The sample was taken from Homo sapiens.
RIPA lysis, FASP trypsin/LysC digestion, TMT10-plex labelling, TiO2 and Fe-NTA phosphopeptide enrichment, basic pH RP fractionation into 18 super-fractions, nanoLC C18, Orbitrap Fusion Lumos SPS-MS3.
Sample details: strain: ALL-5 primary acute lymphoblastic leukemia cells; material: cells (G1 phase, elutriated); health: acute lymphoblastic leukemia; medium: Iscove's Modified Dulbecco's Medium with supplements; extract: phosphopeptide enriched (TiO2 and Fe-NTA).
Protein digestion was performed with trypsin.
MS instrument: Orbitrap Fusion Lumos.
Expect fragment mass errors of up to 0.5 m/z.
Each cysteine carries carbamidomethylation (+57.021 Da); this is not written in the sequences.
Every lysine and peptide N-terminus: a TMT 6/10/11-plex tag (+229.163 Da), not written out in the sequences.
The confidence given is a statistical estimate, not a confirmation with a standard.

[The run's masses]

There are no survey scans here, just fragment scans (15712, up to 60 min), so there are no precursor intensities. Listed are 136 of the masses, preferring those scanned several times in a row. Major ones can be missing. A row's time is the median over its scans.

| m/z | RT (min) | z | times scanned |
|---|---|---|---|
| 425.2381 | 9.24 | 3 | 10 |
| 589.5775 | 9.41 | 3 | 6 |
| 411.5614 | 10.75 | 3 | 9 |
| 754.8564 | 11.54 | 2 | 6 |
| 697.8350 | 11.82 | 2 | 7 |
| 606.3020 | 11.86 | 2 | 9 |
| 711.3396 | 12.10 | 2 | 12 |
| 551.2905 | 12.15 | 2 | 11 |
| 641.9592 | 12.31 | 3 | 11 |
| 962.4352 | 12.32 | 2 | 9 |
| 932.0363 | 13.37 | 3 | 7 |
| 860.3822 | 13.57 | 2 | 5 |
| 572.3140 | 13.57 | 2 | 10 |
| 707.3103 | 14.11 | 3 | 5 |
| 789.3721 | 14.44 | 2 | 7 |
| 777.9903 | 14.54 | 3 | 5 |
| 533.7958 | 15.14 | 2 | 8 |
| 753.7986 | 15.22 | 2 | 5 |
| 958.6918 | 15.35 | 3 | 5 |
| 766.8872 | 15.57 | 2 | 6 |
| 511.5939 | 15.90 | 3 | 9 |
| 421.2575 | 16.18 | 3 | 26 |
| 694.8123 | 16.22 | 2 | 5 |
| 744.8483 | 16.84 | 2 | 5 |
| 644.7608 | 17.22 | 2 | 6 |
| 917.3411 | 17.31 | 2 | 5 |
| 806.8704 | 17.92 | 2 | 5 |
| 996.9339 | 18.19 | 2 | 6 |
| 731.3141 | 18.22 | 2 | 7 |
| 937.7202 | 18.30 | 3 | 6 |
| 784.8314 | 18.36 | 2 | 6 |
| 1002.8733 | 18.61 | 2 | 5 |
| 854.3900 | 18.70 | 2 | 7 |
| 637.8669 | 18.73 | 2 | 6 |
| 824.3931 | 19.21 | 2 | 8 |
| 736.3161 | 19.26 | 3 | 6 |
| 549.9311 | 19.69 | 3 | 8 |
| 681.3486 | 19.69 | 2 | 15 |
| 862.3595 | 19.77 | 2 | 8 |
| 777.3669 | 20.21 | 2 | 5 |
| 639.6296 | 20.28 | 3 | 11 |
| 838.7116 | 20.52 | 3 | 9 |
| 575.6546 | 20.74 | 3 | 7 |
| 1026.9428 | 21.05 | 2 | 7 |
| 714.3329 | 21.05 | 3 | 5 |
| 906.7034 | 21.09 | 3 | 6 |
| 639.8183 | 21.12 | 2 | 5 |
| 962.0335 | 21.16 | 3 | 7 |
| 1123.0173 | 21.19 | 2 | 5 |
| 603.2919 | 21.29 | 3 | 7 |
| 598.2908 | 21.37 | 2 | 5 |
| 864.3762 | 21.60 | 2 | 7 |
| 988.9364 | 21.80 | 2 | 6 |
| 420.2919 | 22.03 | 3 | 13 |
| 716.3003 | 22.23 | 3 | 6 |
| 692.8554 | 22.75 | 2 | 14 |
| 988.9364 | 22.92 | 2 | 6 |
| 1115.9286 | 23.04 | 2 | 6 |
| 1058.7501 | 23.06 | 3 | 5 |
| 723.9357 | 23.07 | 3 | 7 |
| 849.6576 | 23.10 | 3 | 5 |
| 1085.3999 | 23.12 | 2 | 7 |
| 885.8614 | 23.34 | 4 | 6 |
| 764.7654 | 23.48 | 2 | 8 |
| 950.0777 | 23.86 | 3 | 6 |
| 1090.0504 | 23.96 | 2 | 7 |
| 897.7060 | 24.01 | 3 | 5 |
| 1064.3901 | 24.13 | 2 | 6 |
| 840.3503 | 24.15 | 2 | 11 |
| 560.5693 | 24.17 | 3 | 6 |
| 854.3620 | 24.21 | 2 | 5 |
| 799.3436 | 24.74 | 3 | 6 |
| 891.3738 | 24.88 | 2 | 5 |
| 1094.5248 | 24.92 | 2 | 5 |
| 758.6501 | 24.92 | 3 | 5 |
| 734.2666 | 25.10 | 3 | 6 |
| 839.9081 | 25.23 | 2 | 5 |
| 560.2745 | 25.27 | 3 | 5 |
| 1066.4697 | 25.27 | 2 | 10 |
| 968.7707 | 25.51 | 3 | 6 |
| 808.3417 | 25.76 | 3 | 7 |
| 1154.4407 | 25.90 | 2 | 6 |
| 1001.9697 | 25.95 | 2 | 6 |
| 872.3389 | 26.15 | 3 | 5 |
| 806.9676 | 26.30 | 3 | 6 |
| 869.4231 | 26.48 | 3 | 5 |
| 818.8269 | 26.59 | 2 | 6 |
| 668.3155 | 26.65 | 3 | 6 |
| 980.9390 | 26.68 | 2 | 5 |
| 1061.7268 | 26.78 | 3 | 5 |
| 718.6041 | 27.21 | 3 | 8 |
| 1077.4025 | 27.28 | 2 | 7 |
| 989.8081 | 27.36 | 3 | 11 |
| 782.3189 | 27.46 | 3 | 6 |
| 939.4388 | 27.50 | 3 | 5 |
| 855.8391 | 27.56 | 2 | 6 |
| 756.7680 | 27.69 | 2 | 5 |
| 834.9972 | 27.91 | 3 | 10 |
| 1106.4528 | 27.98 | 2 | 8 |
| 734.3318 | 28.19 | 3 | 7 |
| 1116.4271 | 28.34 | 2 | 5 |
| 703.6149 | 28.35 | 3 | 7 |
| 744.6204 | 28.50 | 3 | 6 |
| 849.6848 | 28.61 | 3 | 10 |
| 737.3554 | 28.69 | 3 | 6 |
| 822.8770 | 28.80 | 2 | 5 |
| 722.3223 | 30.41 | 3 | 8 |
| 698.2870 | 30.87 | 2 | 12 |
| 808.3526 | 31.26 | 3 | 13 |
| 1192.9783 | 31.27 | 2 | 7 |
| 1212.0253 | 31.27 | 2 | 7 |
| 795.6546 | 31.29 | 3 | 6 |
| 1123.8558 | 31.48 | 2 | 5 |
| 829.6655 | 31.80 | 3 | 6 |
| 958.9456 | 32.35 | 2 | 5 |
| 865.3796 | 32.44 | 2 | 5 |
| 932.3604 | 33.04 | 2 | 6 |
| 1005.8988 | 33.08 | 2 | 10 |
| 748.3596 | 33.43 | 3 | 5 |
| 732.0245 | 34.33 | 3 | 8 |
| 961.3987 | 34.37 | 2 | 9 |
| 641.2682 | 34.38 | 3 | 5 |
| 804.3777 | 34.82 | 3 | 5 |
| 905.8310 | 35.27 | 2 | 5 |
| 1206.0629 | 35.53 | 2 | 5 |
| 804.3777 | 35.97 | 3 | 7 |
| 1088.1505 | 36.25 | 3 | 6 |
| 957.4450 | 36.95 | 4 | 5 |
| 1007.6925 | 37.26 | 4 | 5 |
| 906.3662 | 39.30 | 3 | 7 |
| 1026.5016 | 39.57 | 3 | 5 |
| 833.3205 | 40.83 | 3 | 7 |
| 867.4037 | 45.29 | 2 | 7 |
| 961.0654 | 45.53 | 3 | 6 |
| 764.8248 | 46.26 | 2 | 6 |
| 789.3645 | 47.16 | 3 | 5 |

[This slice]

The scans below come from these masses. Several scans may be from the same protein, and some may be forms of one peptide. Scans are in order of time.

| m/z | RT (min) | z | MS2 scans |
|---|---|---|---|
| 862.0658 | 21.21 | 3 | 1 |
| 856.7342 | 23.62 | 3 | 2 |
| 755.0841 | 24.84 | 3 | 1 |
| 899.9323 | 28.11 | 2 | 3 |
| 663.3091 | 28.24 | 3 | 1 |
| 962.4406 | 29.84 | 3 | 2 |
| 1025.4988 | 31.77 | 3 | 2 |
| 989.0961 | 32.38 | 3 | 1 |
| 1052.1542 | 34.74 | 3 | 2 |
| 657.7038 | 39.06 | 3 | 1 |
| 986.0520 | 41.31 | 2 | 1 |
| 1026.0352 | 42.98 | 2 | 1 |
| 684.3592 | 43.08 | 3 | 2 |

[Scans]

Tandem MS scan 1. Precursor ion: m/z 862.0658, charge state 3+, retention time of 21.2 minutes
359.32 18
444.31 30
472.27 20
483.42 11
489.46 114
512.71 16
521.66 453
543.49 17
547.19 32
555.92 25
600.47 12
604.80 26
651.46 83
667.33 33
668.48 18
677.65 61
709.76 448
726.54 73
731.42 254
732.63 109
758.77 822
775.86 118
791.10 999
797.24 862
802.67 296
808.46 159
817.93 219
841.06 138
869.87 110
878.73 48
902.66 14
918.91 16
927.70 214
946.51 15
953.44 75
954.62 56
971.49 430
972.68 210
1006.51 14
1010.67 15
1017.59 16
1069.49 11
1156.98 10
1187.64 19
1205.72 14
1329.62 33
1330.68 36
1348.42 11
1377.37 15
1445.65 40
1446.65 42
Peptide: ELAGNTSS(+79.97)PPLS(+79.97)PGRPSPM(+15.99)QR - fairly confident; or ELAGNTS(+79.97)SPPLS(+79.97)PGRPSPM(+15.99)QR - doubtful
From: BCL11 transcription factor A (BCL11A, Q9H165)
Peaks accounted for (best match): 521.66 is y9++, 547.19 is y4+, 604.80 is y10++, 709.76 is y12++, 731.42 is y6+, 758.77 is y13++, 878.73 is b15-H3PO4++, 971.49 is b8-H3PO4+, 972.68 is b8-H3PO4+ isotope, 1445.65 is b12-H3PO4+, 1446.65 is b12-H3PO4+ isotope

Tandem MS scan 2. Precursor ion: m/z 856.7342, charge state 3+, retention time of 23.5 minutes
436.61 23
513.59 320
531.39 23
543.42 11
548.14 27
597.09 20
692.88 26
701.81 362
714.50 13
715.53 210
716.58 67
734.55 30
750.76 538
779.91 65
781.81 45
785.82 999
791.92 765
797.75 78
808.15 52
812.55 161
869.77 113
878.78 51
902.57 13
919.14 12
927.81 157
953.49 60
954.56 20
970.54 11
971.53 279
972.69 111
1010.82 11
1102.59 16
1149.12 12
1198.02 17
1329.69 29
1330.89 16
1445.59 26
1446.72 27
Compared with scan 1, the neutral mass is about 15.99 Da lighter. Moved by the same mass, divided by the ion's charge: scan 1's y4+ to 531.39, y6+ to 715.53, y9++ to 513.59, y10++ to 597.09, y12++ to 701.81.
Peptide: ELAGNTSS(+79.97)PPLS(+79.97)PGRPSPMQR - fairly confident
From: BCL11 transcription factor A (BCL11A, Q9H165)
Peaks accounted for: 513.59 is y9++, 531.39 is y4+, 543.42 is b3+, 548.14 is y10-H3PO4++, 597.09 is y10++, 692.88 is y12-H2O++, 701.81 is y12++, 715.53 is y6+, 716.58 is y6+ isotope, 750.76 is y13++, 902.57 is b7+, 927.81 is y16++ or b15++, 970.54 is b17-H3PO4++, 971.53 is b8-H3PO4+, 972.69 is b8-H3PO4+ isotope, 1445.59 is b12-H3PO4+, 1446.72 is b12-H3PO4+ isotope

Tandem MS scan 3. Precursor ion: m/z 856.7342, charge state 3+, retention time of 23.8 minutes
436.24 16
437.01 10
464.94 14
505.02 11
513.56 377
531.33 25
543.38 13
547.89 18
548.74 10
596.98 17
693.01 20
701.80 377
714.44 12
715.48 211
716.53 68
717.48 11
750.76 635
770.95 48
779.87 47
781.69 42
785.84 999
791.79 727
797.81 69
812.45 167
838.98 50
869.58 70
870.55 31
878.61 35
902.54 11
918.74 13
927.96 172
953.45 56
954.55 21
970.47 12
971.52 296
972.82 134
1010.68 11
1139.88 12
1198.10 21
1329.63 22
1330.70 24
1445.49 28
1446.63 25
The same precursor as scan 2 and at about the same time. Recurring here: that scan's b3+, y4+, y6+, y9++, y12++ and y13++.
Peptide: ELAGNTSS(+79.97)PPLS(+79.97)PGRPSPMQR - fairly confident
From: BCL11 transcription factor A (BCL11A, Q9H165)
Peaks accounted for: 513.56 is y9++, 531.33 is y4+, 543.38 is b3+, 701.80 is y12++, 714.44 is b5+, 715.48 is y6+, 716.53 is y6+ isotope, 750.76 is y13++, 878.61 is b15-H3PO4++, 971.52 is b8-H3PO4+, 1445.49 is b12-H3PO4+, 1446.63 is b12-H3PO4+ isotope

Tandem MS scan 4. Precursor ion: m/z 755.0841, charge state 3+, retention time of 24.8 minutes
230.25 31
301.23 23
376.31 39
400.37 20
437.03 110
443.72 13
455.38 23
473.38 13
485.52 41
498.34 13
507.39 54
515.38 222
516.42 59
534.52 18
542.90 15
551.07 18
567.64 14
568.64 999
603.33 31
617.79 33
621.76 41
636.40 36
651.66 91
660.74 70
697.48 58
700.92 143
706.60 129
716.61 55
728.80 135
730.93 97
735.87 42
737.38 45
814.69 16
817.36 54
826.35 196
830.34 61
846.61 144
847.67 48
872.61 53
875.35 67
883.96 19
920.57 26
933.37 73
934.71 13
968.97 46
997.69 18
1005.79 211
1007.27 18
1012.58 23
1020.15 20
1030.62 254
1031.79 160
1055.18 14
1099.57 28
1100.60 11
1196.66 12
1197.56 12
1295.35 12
Peptide: AVDKPPS(+79.97)PSPIEMK - fairly confident; or AVDKPPSPS(+79.97)PIEMK - doubtful
From: BCL11 transcription factor A (BCL11A, Q9H165)
Peaks accounted for (best match): 301.23 is b1+, 376.31 is y1+, 400.37 is b2+, 437.03 is b4++, 485.52 is b5++, 507.39 is y2+, 515.38 is b3+, 516.42 is b3+ isotope, 568.64 is b7-H3PO4++, 636.40 is y3+, 660.74 is b9-H3PO4++, 826.35 is y11-H3PO4++, 830.34 is b12-H3PO4++, 846.61 is y5+, 847.67 is y5+ isotope, 872.61 is b4+, 933.37 is y13-H3PO4++, 1012.58 is y7-H2O+, 1030.62 is y7+, 1031.79 is y7+ isotope, 1099.57 is y8-H3PO4+, 1100.60 is y8-H3PO4+ isotope, 1196.66 is y9-H3PO4+

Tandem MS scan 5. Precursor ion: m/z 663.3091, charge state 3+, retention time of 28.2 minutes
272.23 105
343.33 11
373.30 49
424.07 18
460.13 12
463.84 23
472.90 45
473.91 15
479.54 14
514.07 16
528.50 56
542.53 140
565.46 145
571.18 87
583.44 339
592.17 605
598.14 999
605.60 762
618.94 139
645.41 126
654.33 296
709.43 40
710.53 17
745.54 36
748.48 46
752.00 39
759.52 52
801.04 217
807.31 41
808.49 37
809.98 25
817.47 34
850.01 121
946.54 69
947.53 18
Peptide: IYLES(+79.97)EHGS(+79.97)PLTPR - confident
From: BCL11 transcription factor A (BCL11A, Q9H165)
Peaks accounted for: 272.23 is y2+, 343.33 is b1+, 373.30 is y3+, 463.84 is y8-H2O++, 472.90 is y8++, 528.50 is y9-H2O++, 542.53 is b7-H3PO4++, 565.46 is y5-H2O+, 571.18 is b8-H3PO4++, 583.44 is y5+, 654.33 is b9-H3PO4++, 709.43 is y7-H3PO4+, 710.53 is y7-H3PO4+ isotope, 748.48 is b4+, 752.00 is b10++, 759.52 is b11-H3PO4++, 807.31 is y7+, 809.98 is b12-H3PO4++, 817.47 is b5-H3PO4+, 850.01 is b12-H2O++, 946.54 is b6-H3PO4+, 947.53 is b6-H3PO4+ isotope

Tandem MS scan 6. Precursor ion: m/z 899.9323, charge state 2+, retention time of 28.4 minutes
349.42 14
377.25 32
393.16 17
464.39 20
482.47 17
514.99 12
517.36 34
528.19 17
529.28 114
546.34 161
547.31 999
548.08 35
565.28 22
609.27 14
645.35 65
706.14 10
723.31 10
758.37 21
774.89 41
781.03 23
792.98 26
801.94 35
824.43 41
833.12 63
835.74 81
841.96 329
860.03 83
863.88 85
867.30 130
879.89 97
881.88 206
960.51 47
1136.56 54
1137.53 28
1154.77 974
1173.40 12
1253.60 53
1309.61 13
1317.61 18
Peptide: FST(+79.97)PPGELDGGISGR - fairly confident; or FS(+79.97)TPPGELDGGISGR - doubtful; or FSTPPGELDGGIS(+79.97)GR - doubtful
From: BCL11 transcription factor A (BCL11A, Q9H165)
Peaks accounted for (best match): 377.25 is b1+, 464.39 is b2+, 529.28 is y6-NH3+ or y11++, 546.34 is y6+, 547.31 is b3-H3PO4+, 645.35 is b3+, 960.51 is y10+, 1136.56 is y12-H2O+, 1154.77 is y12+, 1253.60 is b9+, 1317.61 is y13-H2O+

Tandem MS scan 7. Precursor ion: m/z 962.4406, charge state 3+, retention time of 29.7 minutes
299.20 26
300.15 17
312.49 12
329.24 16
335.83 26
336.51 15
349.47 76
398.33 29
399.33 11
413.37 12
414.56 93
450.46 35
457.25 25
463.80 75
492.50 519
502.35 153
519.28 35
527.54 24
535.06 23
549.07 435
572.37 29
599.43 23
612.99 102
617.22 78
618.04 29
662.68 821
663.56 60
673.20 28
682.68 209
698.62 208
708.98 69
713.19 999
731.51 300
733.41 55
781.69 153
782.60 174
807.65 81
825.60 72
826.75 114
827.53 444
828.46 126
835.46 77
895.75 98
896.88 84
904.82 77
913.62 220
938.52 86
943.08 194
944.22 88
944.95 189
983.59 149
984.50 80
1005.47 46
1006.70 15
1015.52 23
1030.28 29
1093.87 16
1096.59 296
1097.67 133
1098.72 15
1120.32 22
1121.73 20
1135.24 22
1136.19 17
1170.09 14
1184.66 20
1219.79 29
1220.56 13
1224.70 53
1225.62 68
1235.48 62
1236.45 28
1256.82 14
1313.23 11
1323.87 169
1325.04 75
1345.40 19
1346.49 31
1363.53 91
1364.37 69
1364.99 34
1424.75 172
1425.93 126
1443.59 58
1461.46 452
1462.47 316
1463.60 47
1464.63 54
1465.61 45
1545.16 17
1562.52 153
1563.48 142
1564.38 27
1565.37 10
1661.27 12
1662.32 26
Peptide: ASNPVEVGIQVTPEDDDCLS(+79.97)TSSR - tentative; or ASNPVEVGIQVTPEDDDCLSTS(+79.97)SR - doubtful; or ASNPVEVGIQVTPEDDDCLSTSS(+79.97)R - doubtful; or ASNPVEVGIQVTPEDDDCLST(+79.97)SSR - doubtful
From: BCL11 transcription factor A (BCL11A, Q9H165)
Peaks accounted for (best match): 414.56 is b6++, 450.46 is y4+, 492.50 is b8++, 502.35 is b3+, 519.28 is y5-H3PO4+, 549.07 is b9++, 599.43 is b4+, 612.99 is b10++, 617.22 is y5+, 618.04 is y5+ isotope, 662.68 is b11++, 682.68 is y12-H3PO4++ or y11++, 698.62 is b5+, 713.19 is b12++, 731.51 is y12++, 781.69 is y13++, 827.53 is b6+, 828.46 is b6+ isotope, 895.75 is y15++, 943.08 is y16-H2O++, 983.59 is b8+, 984.50 is b8+ isotope, 1005.47 is y8+, 1030.28 is y18++, 1096.59 is b9+, 1097.67 is b9+ isotope, 1120.32 is y9+, 1224.70 is b10+, 1235.48 is y10+, 1236.45 is y10+ isotope, 1323.87 is b11+, 1325.04 is b11+ isotope, 1346.49 is y11-H2O+, 1363.53 is y12-H3PO4+, 1424.75 is b12+, 1425.93 is b12+ isotope, 1443.59 is y12-H2O+, 1461.46 is y12+, 1462.47 is y12+ isotope, 1464.63 is y13-H3PO4+, 1465.61 is y13-H3PO4+ isotope, 1562.52 is y13+, 1563.48 is y13+ isotope

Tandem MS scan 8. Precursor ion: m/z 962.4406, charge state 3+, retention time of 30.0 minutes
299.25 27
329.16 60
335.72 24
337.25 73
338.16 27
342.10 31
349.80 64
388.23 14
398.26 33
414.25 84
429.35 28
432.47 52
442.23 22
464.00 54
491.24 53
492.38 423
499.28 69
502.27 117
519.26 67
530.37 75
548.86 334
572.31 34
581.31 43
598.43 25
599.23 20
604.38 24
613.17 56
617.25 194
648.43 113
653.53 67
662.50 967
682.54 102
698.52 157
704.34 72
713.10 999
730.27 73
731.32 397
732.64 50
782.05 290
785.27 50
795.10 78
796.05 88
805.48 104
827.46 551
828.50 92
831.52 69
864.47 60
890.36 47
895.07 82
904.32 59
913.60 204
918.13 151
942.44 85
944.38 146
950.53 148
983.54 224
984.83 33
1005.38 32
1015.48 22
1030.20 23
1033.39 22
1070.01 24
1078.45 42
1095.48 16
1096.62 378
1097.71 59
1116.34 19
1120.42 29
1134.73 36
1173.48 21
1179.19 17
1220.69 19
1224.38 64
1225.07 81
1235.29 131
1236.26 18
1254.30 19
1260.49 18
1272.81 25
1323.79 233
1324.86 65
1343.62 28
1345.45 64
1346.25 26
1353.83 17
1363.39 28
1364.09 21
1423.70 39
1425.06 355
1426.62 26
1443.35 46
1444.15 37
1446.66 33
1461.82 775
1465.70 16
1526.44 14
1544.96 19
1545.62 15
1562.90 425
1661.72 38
Peptide: ASNPVEVGIQVTPEDDDCLSTSS(+79.97)R - leaning; or ASNPVEVGIQVTPEDDDCLSTS(+79.97)SR - doubtful
From: BCL11 transcription factor A (BCL11A, Q9H165)
Peaks accounted for (best match): 342.10 is y2+, 388.23 is b2+, 414.25 is b6++, 492.38 is b8++, 502.27 is b3+, 519.26 is y5-H3PO4+, 548.86 is b9++, 581.31 is b4-H2O+, 617.25 is y5+, 662.50 is b11++, 682.54 is y12-H3PO4++, 698.52 is b5+, 713.10 is b12++, 730.27 is y6+, 731.32 is y12++, 782.05 is y13++, 827.46 is b6+, 828.50 is b6+ isotope, 831.52 is y14++, 890.36 is y7+, 983.54 is b8+, 1005.38 is y8+, 1030.20 is y18++, 1096.62 is b9+, 1097.71 is b9+ isotope, 1120.42 is y9+, 1235.29 is y10+, 1236.26 is y10+ isotope, 1272.81 is b22++, 1323.79 is b11+, 1324.86 is b11+ isotope, 1661.72 is y14+

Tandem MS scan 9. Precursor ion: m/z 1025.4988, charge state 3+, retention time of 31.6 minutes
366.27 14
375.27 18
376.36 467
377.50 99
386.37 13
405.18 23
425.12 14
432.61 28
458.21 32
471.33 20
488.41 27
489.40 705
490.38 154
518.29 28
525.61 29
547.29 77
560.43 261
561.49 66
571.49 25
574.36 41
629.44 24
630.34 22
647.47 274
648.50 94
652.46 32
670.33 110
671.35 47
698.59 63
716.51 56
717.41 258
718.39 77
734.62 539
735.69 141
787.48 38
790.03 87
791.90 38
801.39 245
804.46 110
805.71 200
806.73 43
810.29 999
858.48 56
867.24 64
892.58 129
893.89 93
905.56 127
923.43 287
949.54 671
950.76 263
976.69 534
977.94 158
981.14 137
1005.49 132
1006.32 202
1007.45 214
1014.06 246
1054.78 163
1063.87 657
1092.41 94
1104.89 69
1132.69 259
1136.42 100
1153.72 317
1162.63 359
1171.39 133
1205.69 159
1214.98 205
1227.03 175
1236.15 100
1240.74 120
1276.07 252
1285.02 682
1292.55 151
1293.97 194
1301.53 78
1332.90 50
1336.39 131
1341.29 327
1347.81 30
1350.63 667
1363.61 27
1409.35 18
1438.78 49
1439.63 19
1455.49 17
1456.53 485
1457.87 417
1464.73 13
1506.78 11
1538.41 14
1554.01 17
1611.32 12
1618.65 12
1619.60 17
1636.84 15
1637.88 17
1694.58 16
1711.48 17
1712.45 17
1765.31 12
Peptide: SDDGLSTASS(+79.97)PEPGTSDLVGSASSALK - tentative; or SDDGLSTAS(+79.97)SPEPGTSDLVGSASSALK - tentative
From: BCL11 transcription factor A (BCL11A, Q9H165)
Peaks accounted for (best match): 376.36 is y1+, 377.50 is y1+ isotope, 489.40 is y2+, 490.38 is y2+ isotope, 547.29 is b3+, 560.43 is y3+, 561.49 is y3+ isotope, 629.44 is y4-H2O+, 647.47 is y4+, 648.50 is y4+ isotope, 716.51 is y5-H2O+, 717.41 is b5+, 718.39 is b5+ isotope, 734.62 is y5+, 735.69 is y5+ isotope, 804.46 is b6+, 805.71 is y6+ or b14++, 810.29 is y15++, 892.58 is y7+, 905.56 is b7+, 923.43 is y17++, 949.54 is y8+, 976.69 is b8+, 1006.32 is y18++, 1014.06 is b18++, 1054.78 is b19-H2O++, 1063.87 is b19++, 1092.41 is b20++, 1132.69 is b10-H3PO4+, 1136.42 is y21++, 1171.39 is b22++ or y22-NH3++, 1205.69 is b23-H2O++, 1214.98 is b23++, 1236.15 is y23++, 1293.97 is b25++, 1301.53 is b26-H3PO4++, 1341.29 is b26-H2O++, 1363.61 is y12+, 1438.78 is b12-H2O+, 1439.63 is b12-H2O+ isotope, 1456.53 is b12+

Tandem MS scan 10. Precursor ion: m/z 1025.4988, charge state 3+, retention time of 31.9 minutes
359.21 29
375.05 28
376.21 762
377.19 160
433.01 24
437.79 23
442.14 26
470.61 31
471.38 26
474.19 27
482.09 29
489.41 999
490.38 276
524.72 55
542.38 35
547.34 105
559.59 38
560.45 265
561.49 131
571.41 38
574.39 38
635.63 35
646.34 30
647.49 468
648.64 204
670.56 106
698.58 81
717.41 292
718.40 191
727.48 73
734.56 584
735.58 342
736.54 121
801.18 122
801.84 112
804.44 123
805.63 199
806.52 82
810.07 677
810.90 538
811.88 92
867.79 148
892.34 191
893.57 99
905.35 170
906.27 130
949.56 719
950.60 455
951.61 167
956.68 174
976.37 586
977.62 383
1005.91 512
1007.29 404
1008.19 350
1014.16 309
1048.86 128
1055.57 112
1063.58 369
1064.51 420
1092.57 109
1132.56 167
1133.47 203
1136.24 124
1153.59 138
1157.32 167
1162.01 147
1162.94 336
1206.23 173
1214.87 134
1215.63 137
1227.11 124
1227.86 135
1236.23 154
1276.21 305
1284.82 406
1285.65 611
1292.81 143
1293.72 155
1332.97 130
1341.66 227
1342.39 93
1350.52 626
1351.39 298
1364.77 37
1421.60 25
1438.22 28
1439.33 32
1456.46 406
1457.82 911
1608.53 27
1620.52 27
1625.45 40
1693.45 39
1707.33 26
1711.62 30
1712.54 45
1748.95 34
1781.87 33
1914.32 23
Peptide: SDDGLSTAS(+79.97)SPEPGTSDLVGSASSALK - tentative; or SDDGLSTASS(+79.97)PEPGTSDLVGSASSALK - tentative
From: BCL11 transcription factor A (BCL11A, Q9H165)
Peaks accounted for (best match): 376.21 is y1+, 377.19 is y1+ isotope, 489.41 is y2+, 490.38 is y2+ isotope, 542.38 is y3-H2O+, 547.34 is b3+, 560.45 is y3+, 561.49 is y3+ isotope, 647.49 is y4+, 648.64 is y4+ isotope, 717.41 is b5+, 734.56 is y5+, 735.58 is y5+ isotope, 801.18 is y15-H2O++, 804.44 is b6+, 805.63 is y6+, 806.52 is y6+ isotope, 810.07 is y15++, 892.34 is y7+, 905.35 is b7+, 949.56 is y8+, 950.60 is y8+ isotope, 976.37 is b8+, 1014.16 is b18++, 1048.86 is y9+, 1063.58 is b19++, 1132.56 is b10-H3PO4+, 1136.24 is y21++, 1162.01 is b22-H2O++ or y10+, 1214.87 is b23++, 1215.63 is y24-H3PO4++, 1227.11 is y23-H2O++, 1236.23 is y23++, 1284.82 is b25-H2O++, 1293.72 is b25++, 1350.52 is b26++, 1456.46 is b12+, 1711.62 is b15+

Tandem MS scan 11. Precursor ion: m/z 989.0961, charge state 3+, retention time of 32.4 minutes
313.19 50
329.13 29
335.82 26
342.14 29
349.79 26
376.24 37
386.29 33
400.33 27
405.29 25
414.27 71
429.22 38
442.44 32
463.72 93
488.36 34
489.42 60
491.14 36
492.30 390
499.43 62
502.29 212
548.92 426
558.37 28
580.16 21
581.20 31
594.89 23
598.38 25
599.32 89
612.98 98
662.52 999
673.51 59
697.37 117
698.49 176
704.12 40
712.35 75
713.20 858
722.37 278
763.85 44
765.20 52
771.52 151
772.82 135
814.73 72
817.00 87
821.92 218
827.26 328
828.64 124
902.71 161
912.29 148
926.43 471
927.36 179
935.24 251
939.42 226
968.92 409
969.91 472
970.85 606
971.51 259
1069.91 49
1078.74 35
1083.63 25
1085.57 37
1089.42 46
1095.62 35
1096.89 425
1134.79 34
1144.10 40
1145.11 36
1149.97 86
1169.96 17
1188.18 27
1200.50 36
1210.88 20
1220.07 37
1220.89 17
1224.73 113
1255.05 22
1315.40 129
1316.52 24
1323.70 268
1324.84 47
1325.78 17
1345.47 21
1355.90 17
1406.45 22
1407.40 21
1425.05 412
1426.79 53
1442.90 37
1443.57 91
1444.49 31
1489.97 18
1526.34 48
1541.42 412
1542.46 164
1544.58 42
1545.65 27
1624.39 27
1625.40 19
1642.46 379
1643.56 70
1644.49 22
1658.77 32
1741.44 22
Peptide: ASNPVEVGIQVTPEDDDCLS(+79.97)TSS(+79.97)R - tentative; or ASNPVEVGIQVTPEDDDCLS(+79.97)TS(+79.97)SR - doubtful; or ASNPVEVGIQVTPEDDDCLSTS(+79.97)S(+79.97)R - doubtful; or ASNPVEVGIQVTPEDDDCLST(+79.97)SS(+79.97)R - doubtful
From: BCL11 transcription factor A (BCL11A, Q9H165)
Peaks accounted for (best match): 342.14 is y2+, 429.22 is y3+, 463.72 is b7++, 492.30 is b8++, 502.29 is b3+, 548.92 is b9++, 581.20 is b4-H2O+, 599.32 is b4+, 612.98 is b10++, 662.52 is b11++, 697.37 is y5+, 698.49 is b5+, 712.35 is y6-H3PO4+, 713.20 is b12++, 722.37 is y12-H3PO4++, 771.52 is y12++, 772.82 is y13-H3PO4++, 817.00 is b14-H2O++, 821.92 is y13++, 827.26 is b6+, 926.43 is b7+, 927.36 is b7+ isotope, 935.24 is y15++, 971.51 is y17-H3PO4++, 1200.50 is y9+, 1220.07 is b21-H3PO4++, 1224.73 is b10+, 1315.40 is y10+, 1316.52 is y10+ isotope, 1323.70 is b11+, 1324.84 is b11+ isotope, 1443.57 is y12-H3PO4+, 1541.42 is y12+, 1542.46 is y12+ isotope, 1544.58 is y13-H3PO4+, 1545.65 is y13-H3PO4+ isotope, 1642.46 is y13+, 1741.44 is y14+

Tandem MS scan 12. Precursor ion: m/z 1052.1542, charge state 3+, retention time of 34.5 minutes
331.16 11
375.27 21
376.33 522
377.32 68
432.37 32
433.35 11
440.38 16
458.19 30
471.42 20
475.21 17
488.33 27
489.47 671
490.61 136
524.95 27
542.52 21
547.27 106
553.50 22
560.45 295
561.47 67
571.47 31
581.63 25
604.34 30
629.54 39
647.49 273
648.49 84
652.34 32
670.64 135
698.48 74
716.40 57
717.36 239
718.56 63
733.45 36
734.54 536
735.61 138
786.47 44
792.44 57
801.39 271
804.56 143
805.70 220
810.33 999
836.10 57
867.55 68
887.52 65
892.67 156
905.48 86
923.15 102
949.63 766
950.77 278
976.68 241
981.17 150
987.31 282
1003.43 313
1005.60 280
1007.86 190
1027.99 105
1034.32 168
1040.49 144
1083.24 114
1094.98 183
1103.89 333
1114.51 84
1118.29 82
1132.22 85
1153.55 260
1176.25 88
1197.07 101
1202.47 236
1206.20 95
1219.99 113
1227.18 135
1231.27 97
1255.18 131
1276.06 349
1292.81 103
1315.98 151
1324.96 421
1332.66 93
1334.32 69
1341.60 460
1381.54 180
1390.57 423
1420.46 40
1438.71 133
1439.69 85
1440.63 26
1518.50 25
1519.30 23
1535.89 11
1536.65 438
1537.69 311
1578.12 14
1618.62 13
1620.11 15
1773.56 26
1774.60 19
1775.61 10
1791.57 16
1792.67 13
Peptide: SDDGLSTAS(+79.97)S(+79.97)PEPGTSDLVGSASSALK - fairly confident
From: BCL11 transcription factor A (BCL11A, Q9H165)
Peaks accounted for: 376.33 is y1+, 377.32 is y1+ isotope, 432.37 is b2+, 433.35 is b2+ isotope, 471.42 is y2-H2O+, 489.47 is y2+, 490.61 is y2+ isotope, 524.95 is y9++, 542.52 is y3-H2O+, 547.27 is b3+, 560.45 is y3+, 561.47 is y3+ isotope, 581.63 is y10++, 604.34 is b4+, 629.54 is y4-H2O+, 647.49 is y4+, 648.49 is y4+ isotope, 717.36 is b5+, 718.56 is b5+ isotope, 734.54 is y5+, 735.61 is y5+ isotope, 786.47 is b6-H2O+, 804.56 is b6+, 805.70 is y6+, 810.33 is y15++, 892.67 is y7+, 905.48 is b7+, 923.15 is y17++, 949.63 is y8+, 950.77 is y8+ isotope, 976.68 is b8+, 1083.24 is b20-H3PO4++, 1103.89 is b19++, 1132.22 is b20++, 1176.25 is y21++, 1219.99 is y22++, 1227.18 is y23-H3PO4++, 1276.06 is y23++, 1324.96 is b25-H2O++, 1341.60 is b26-H3PO4++, 1390.57 is b26++, 1438.71 is b12-H3PO4+, 1439.69 is b12-H3PO4+ isotope, 1536.65 is b12+, 1537.69 is b12+ isotope

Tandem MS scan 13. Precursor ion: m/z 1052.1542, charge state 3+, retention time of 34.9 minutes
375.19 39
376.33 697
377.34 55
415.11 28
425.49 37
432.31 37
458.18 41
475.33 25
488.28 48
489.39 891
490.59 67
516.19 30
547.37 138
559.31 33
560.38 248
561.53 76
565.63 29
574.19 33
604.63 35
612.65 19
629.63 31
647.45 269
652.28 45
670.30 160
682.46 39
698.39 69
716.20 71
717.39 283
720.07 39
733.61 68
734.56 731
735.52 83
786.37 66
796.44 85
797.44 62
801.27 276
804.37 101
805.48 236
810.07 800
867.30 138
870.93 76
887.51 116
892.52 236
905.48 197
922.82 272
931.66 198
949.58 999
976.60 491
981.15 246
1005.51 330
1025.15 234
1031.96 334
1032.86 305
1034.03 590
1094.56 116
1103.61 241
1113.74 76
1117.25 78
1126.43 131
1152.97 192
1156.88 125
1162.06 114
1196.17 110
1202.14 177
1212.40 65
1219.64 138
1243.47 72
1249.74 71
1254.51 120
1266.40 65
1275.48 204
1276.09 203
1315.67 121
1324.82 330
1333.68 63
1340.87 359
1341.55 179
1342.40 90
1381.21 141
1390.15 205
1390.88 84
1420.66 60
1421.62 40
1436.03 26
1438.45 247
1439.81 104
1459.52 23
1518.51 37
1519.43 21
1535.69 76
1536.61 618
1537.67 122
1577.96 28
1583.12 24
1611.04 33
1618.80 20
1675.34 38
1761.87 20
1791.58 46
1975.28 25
The same precursor as scan 12 and at about the same time. Recurring here: scan 12's y4+, y5+, y6+, y7+, y8+, y15++, y22++ and y23++.
Peptide: SDDGLSTAS(+79.97)S(+79.97)PEPGTSDLVGSASSALK - fairly confident
From: BCL11 transcription factor A (BCL11A, Q9H165)
Peaks accounted for: 376.33 is y1+, 377.34 is y1+ isotope, 432.31 is b2+, 475.33 is y8++, 489.39 is y2+, 547.37 is b3+, 560.38 is y3+, 561.53 is y3+ isotope, 647.45 is y4+, 682.46 is y12++, 717.39 is b5+, 734.56 is y5+, 735.52 is y5+ isotope, 786.37 is b6-H2O+, 804.37 is b6+, 805.48 is y6+, 810.07 is y15++, 887.51 is b15-H2O++ or b7-H2O+, 892.52 is y7+, 905.48 is b7+, 949.58 is y8+, 976.60 is b8+, 1094.56 is b19-H2O++, 1103.61 is b19++, 1126.43 is b21-H3PO4++ or b9-NH3+, 1162.06 is b22-H3PO4++, 1202.14 is b22-H2O++, 1219.64 is y22++, 1254.51 is b23++, 1276.09 is y23++, 1324.82 is b25-H2O++, 1333.68 is b25++, 1341.55 is b26-H3PO4++, 1381.21 is b26-H2O++, 1390.15 is b26++, 1518.51 is b12-H2O+, 1519.43 is b12-H2O+ isotope, 1535.69 is b13-H3PO4+, 1536.61 is b12+, 1537.67 is b12+ isotope, 1618.80 is y15+, 1791.58 is b15+

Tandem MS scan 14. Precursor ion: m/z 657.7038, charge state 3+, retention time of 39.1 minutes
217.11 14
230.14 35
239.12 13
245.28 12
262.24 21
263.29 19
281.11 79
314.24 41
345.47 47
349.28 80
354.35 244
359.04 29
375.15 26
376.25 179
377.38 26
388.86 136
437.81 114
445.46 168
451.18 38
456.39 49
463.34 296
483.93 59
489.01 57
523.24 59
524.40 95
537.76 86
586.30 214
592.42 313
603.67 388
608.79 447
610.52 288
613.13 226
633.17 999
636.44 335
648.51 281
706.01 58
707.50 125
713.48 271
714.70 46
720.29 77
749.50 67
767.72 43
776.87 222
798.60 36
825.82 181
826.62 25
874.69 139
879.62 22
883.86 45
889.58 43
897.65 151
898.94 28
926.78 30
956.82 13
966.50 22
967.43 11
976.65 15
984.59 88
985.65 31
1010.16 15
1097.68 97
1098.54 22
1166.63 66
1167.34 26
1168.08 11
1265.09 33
Peptide: LLLGSPSSLS(+79.97)PFSK - confident
From: BCL11 transcription factor A (BCL11A, Q9H165)
Peaks accounted for: 354.35 is y4++, 376.25 is y1+, 377.38 is y1+ isotope, 388.86 is y5-H3PO4++, 437.81 is y5++, 445.46 is y6-H3PO4++ or y2-H2O+, 456.39 is b2+, 463.34 is y2+, 483.93 is b8-H2O++, 489.01 is y7-H3PO4++, 537.76 is y7++, 592.42 is y3-H2O+, 610.52 is y3+, 633.17 is b10++, 706.01 is b12-H3PO4++, 707.50 is y4+, 713.48 is b5+, 798.60 is b13++, 879.62 is b7-H2O+, 889.58 is y6-H3PO4+, 897.65 is b7+, 976.65 is y7-H3PO4+, 984.59 is b8+, 985.65 is b8+ isotope, 1097.68 is b9+, 1098.54 is b9+ isotope, 1166.63 is b10-H3PO4+

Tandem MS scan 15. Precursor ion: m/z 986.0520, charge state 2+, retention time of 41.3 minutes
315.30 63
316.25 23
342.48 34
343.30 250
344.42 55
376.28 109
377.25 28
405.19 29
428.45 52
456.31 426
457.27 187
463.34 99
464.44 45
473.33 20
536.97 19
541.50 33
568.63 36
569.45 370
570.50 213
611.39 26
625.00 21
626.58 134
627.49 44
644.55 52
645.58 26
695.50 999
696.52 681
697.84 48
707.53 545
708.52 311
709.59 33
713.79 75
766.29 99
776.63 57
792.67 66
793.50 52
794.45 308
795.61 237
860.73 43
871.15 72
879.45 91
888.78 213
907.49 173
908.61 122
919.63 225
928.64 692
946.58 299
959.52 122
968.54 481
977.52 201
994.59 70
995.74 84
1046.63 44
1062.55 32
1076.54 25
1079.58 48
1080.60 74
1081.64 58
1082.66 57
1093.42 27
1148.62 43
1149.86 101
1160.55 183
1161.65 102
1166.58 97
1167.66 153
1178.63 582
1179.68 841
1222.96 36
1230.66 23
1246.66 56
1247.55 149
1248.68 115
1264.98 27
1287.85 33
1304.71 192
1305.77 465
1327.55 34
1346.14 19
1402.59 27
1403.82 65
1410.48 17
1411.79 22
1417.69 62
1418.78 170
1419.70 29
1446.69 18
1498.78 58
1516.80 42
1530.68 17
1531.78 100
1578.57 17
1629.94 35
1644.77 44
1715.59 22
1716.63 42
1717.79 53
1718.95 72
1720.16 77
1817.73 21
The same neutral mass as scan 14, in a different charge state, but 2 min later. A modification may sit on another residue here, which would move the fragments between the two sites. Recurring here: scan 14's b2+, y1+, y2+ and y4+.
Peptide: LLLGS(+79.97)PSSLSPFSK - confident
From: BCL11 transcription factor A (BCL11A, Q9H165)
Peaks accounted for: 315.30 is a1+, 343.30 is b1+, 376.28 is y1+, 377.25 is y1+ isotope, 428.45 is a2+, 456.31 is b2+, 463.34 is y2+, 569.45 is b3+, 626.58 is b4+, 627.49 is b4+ isotope, 695.50 is b5-H3PO4+, 707.53 is y4+, 708.52 is y4+ isotope, 792.67 is b6-H3PO4+, 794.45 is y5+, 879.45 is b7-H3PO4+, 907.49 is y6+, 908.61 is y6+ isotope, 959.52 is b7-H2O+, 994.59 is y7+, 1046.63 is b8-H2O+, 1079.58 is b9-H3PO4+, 1166.58 is b10-H3PO4+, 1178.63 is y9+, 1246.66 is b10-H2O+, 1304.71 is y11-H3PO4+, 1327.55 is y10-H2O+, 1402.59 is y11+, 1417.69 is y12-H3PO4+, 1498.78 is y12-NH3+

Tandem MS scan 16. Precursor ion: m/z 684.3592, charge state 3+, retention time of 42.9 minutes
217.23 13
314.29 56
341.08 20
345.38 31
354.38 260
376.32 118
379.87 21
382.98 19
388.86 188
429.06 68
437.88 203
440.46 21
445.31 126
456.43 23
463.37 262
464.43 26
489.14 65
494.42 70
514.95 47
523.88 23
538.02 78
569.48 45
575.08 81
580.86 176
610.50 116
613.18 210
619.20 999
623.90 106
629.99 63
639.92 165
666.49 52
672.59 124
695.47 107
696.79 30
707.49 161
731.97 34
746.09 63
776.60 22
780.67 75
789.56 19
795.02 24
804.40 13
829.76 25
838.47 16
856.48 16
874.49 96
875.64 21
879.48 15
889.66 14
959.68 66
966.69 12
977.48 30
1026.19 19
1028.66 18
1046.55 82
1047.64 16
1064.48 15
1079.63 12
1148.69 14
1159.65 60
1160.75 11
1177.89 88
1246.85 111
Against scan 14, the neutral mass is about 79.97 Da heavier. Recurring here: scan 14's b2+, y1+, y2+, y3+, y4+, y4++, y5++ and y7++. Shifted by that mass: that scan's b7+ to 977.48.
Peptide: LLLGS(+79.97)PSSLS(+79.97)PFSK - confident
From: BCL11 transcription factor A (BCL11A, Q9H165)
Peaks accounted for: 354.38 is y4++, 376.32 is y1+, 388.86 is y5-H3PO4++, 437.88 is y5++, 440.46 is b7-H3PO4++, 445.31 is y2-H2O+ or y6-H3PO4++, 456.43 is b2+, 463.37 is y2+, 464.43 is y2+ isotope, 494.42 is y6++, 523.88 is b8-H2O++, 538.02 is y7++, 569.48 is b3+, 610.50 is y3+, 623.90 is b10-H3PO4++, 629.99 is y9++, 672.59 is b11-H3PO4++, 695.47 is b5-H3PO4+, 707.49 is y4+, 746.09 is b12-H3PO4++, 776.60 is y5-H3PO4+, 795.02 is b12++, 874.49 is y5+, 875.64 is y5+ isotope, 889.66 is y6-H3PO4+, 966.69 is b8-H3PO4+, 977.48 is b7+, 1046.55 is b8-H2O+, 1047.64 is b8-H2O+ isotope, 1079.63 is b9-H3PO4+, 1159.65 is b9-H2O+, 1160.75 is y9-H3PO4+

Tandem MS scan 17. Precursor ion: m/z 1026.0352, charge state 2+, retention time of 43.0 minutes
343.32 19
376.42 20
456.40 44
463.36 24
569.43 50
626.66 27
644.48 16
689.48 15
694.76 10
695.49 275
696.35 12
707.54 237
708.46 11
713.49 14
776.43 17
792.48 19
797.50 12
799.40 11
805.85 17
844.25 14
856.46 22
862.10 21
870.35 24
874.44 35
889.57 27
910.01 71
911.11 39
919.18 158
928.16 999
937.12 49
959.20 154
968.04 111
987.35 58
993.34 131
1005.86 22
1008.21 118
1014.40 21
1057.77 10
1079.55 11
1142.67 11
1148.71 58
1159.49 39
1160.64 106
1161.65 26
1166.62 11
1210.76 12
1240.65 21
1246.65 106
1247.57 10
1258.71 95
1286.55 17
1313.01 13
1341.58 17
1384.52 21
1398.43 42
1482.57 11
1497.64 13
Same neutral mass as scan 16, at another charge and at about the same time. The peaks in common include that scan's b2+, b3+, y2+, y4+ and y5+.
Peptide: LLLGS(+79.97)PSSLS(+79.97)PFSK - fairly confident
From: BCL11 transcription factor A (BCL11A, Q9H165)
Peaks accounted for: 343.32 is b1+, 456.40 is b2+, 463.36 is y2+, 569.43 is b3+, 626.66 is b4+, 695.49 is b5-H3PO4+, 696.35 is b5-H3PO4+ isotope, 707.54 is y4+, 708.46 is y4+ isotope, 792.48 is b6-H3PO4+, 856.46 is y5-H2O+, 874.44 is y5+, 889.57 is y6-H3PO4+, 1160.64 is y9-H3PO4+, 1240.65 is y9-H2O+, 1246.65 is b10-H3PO4+, 1247.57 is b10-H3PO4+ isotope, 1258.71 is y9+

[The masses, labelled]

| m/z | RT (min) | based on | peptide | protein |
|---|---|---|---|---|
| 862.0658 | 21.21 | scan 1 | ELAGNTSS(+79.97)PPLS(+79.97)PGRPSPM(+15.99)QR (site uncertain) | BCL11A |
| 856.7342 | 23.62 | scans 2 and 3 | ELAGNTSS(+79.97)PPLS(+79.97)PGRPSPMQR | BCL11A |
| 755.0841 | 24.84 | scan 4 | AVDKPPS(+79.97)PSPIEMK (site uncertain) | BCL11A |
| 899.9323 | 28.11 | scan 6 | FST(+79.97)PPGELDGGISGR (site uncertain) | BCL11A |
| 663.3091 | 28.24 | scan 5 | IYLES(+79.97)EHGS(+79.97)PLTPR | BCL11A |
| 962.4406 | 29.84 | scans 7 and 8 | ASNPVEVGIQVTPEDDDCLSTSS(+79.97)R (site uncertain) | BCL11A |
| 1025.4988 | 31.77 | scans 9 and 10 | SDDGLSTASS(+79.97)PEPGTSDLVGSASSALK (site uncertain) | BCL11A |
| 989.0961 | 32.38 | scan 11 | ASNPVEVGIQVTPEDDDCLS(+79.97)TSS(+79.97)R (site uncertain) | BCL11A |
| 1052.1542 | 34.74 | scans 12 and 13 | SDDGLSTAS(+79.97)S(+79.97)PEPGTSDLVGSASSALK | BCL11A |
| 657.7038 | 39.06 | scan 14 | LLLGSPSSLS(+79.97)PFSK | BCL11A |
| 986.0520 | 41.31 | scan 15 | LLLGS(+79.97)PSSLSPFSK | BCL11A |
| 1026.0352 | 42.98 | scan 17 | LLLGS(+79.97)PSSLS(+79.97)PFSK | BCL11A |
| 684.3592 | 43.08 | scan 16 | LLLGS(+79.97)PSSLS(+79.97)PFSK | BCL11A |

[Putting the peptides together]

- Scans 1, 2, 3, 4, 5, 6, 7, 8, 9, 10, 11, 12, 13, 14, 15, 16 and 17: 7 peptides of BCL11 transcription factor A (BCL11A, Q9H165). These scans cover residues 80-93, 95-118, 197-210, 321-341, 438-464, 621-634 and 699-713 of its 835 residues.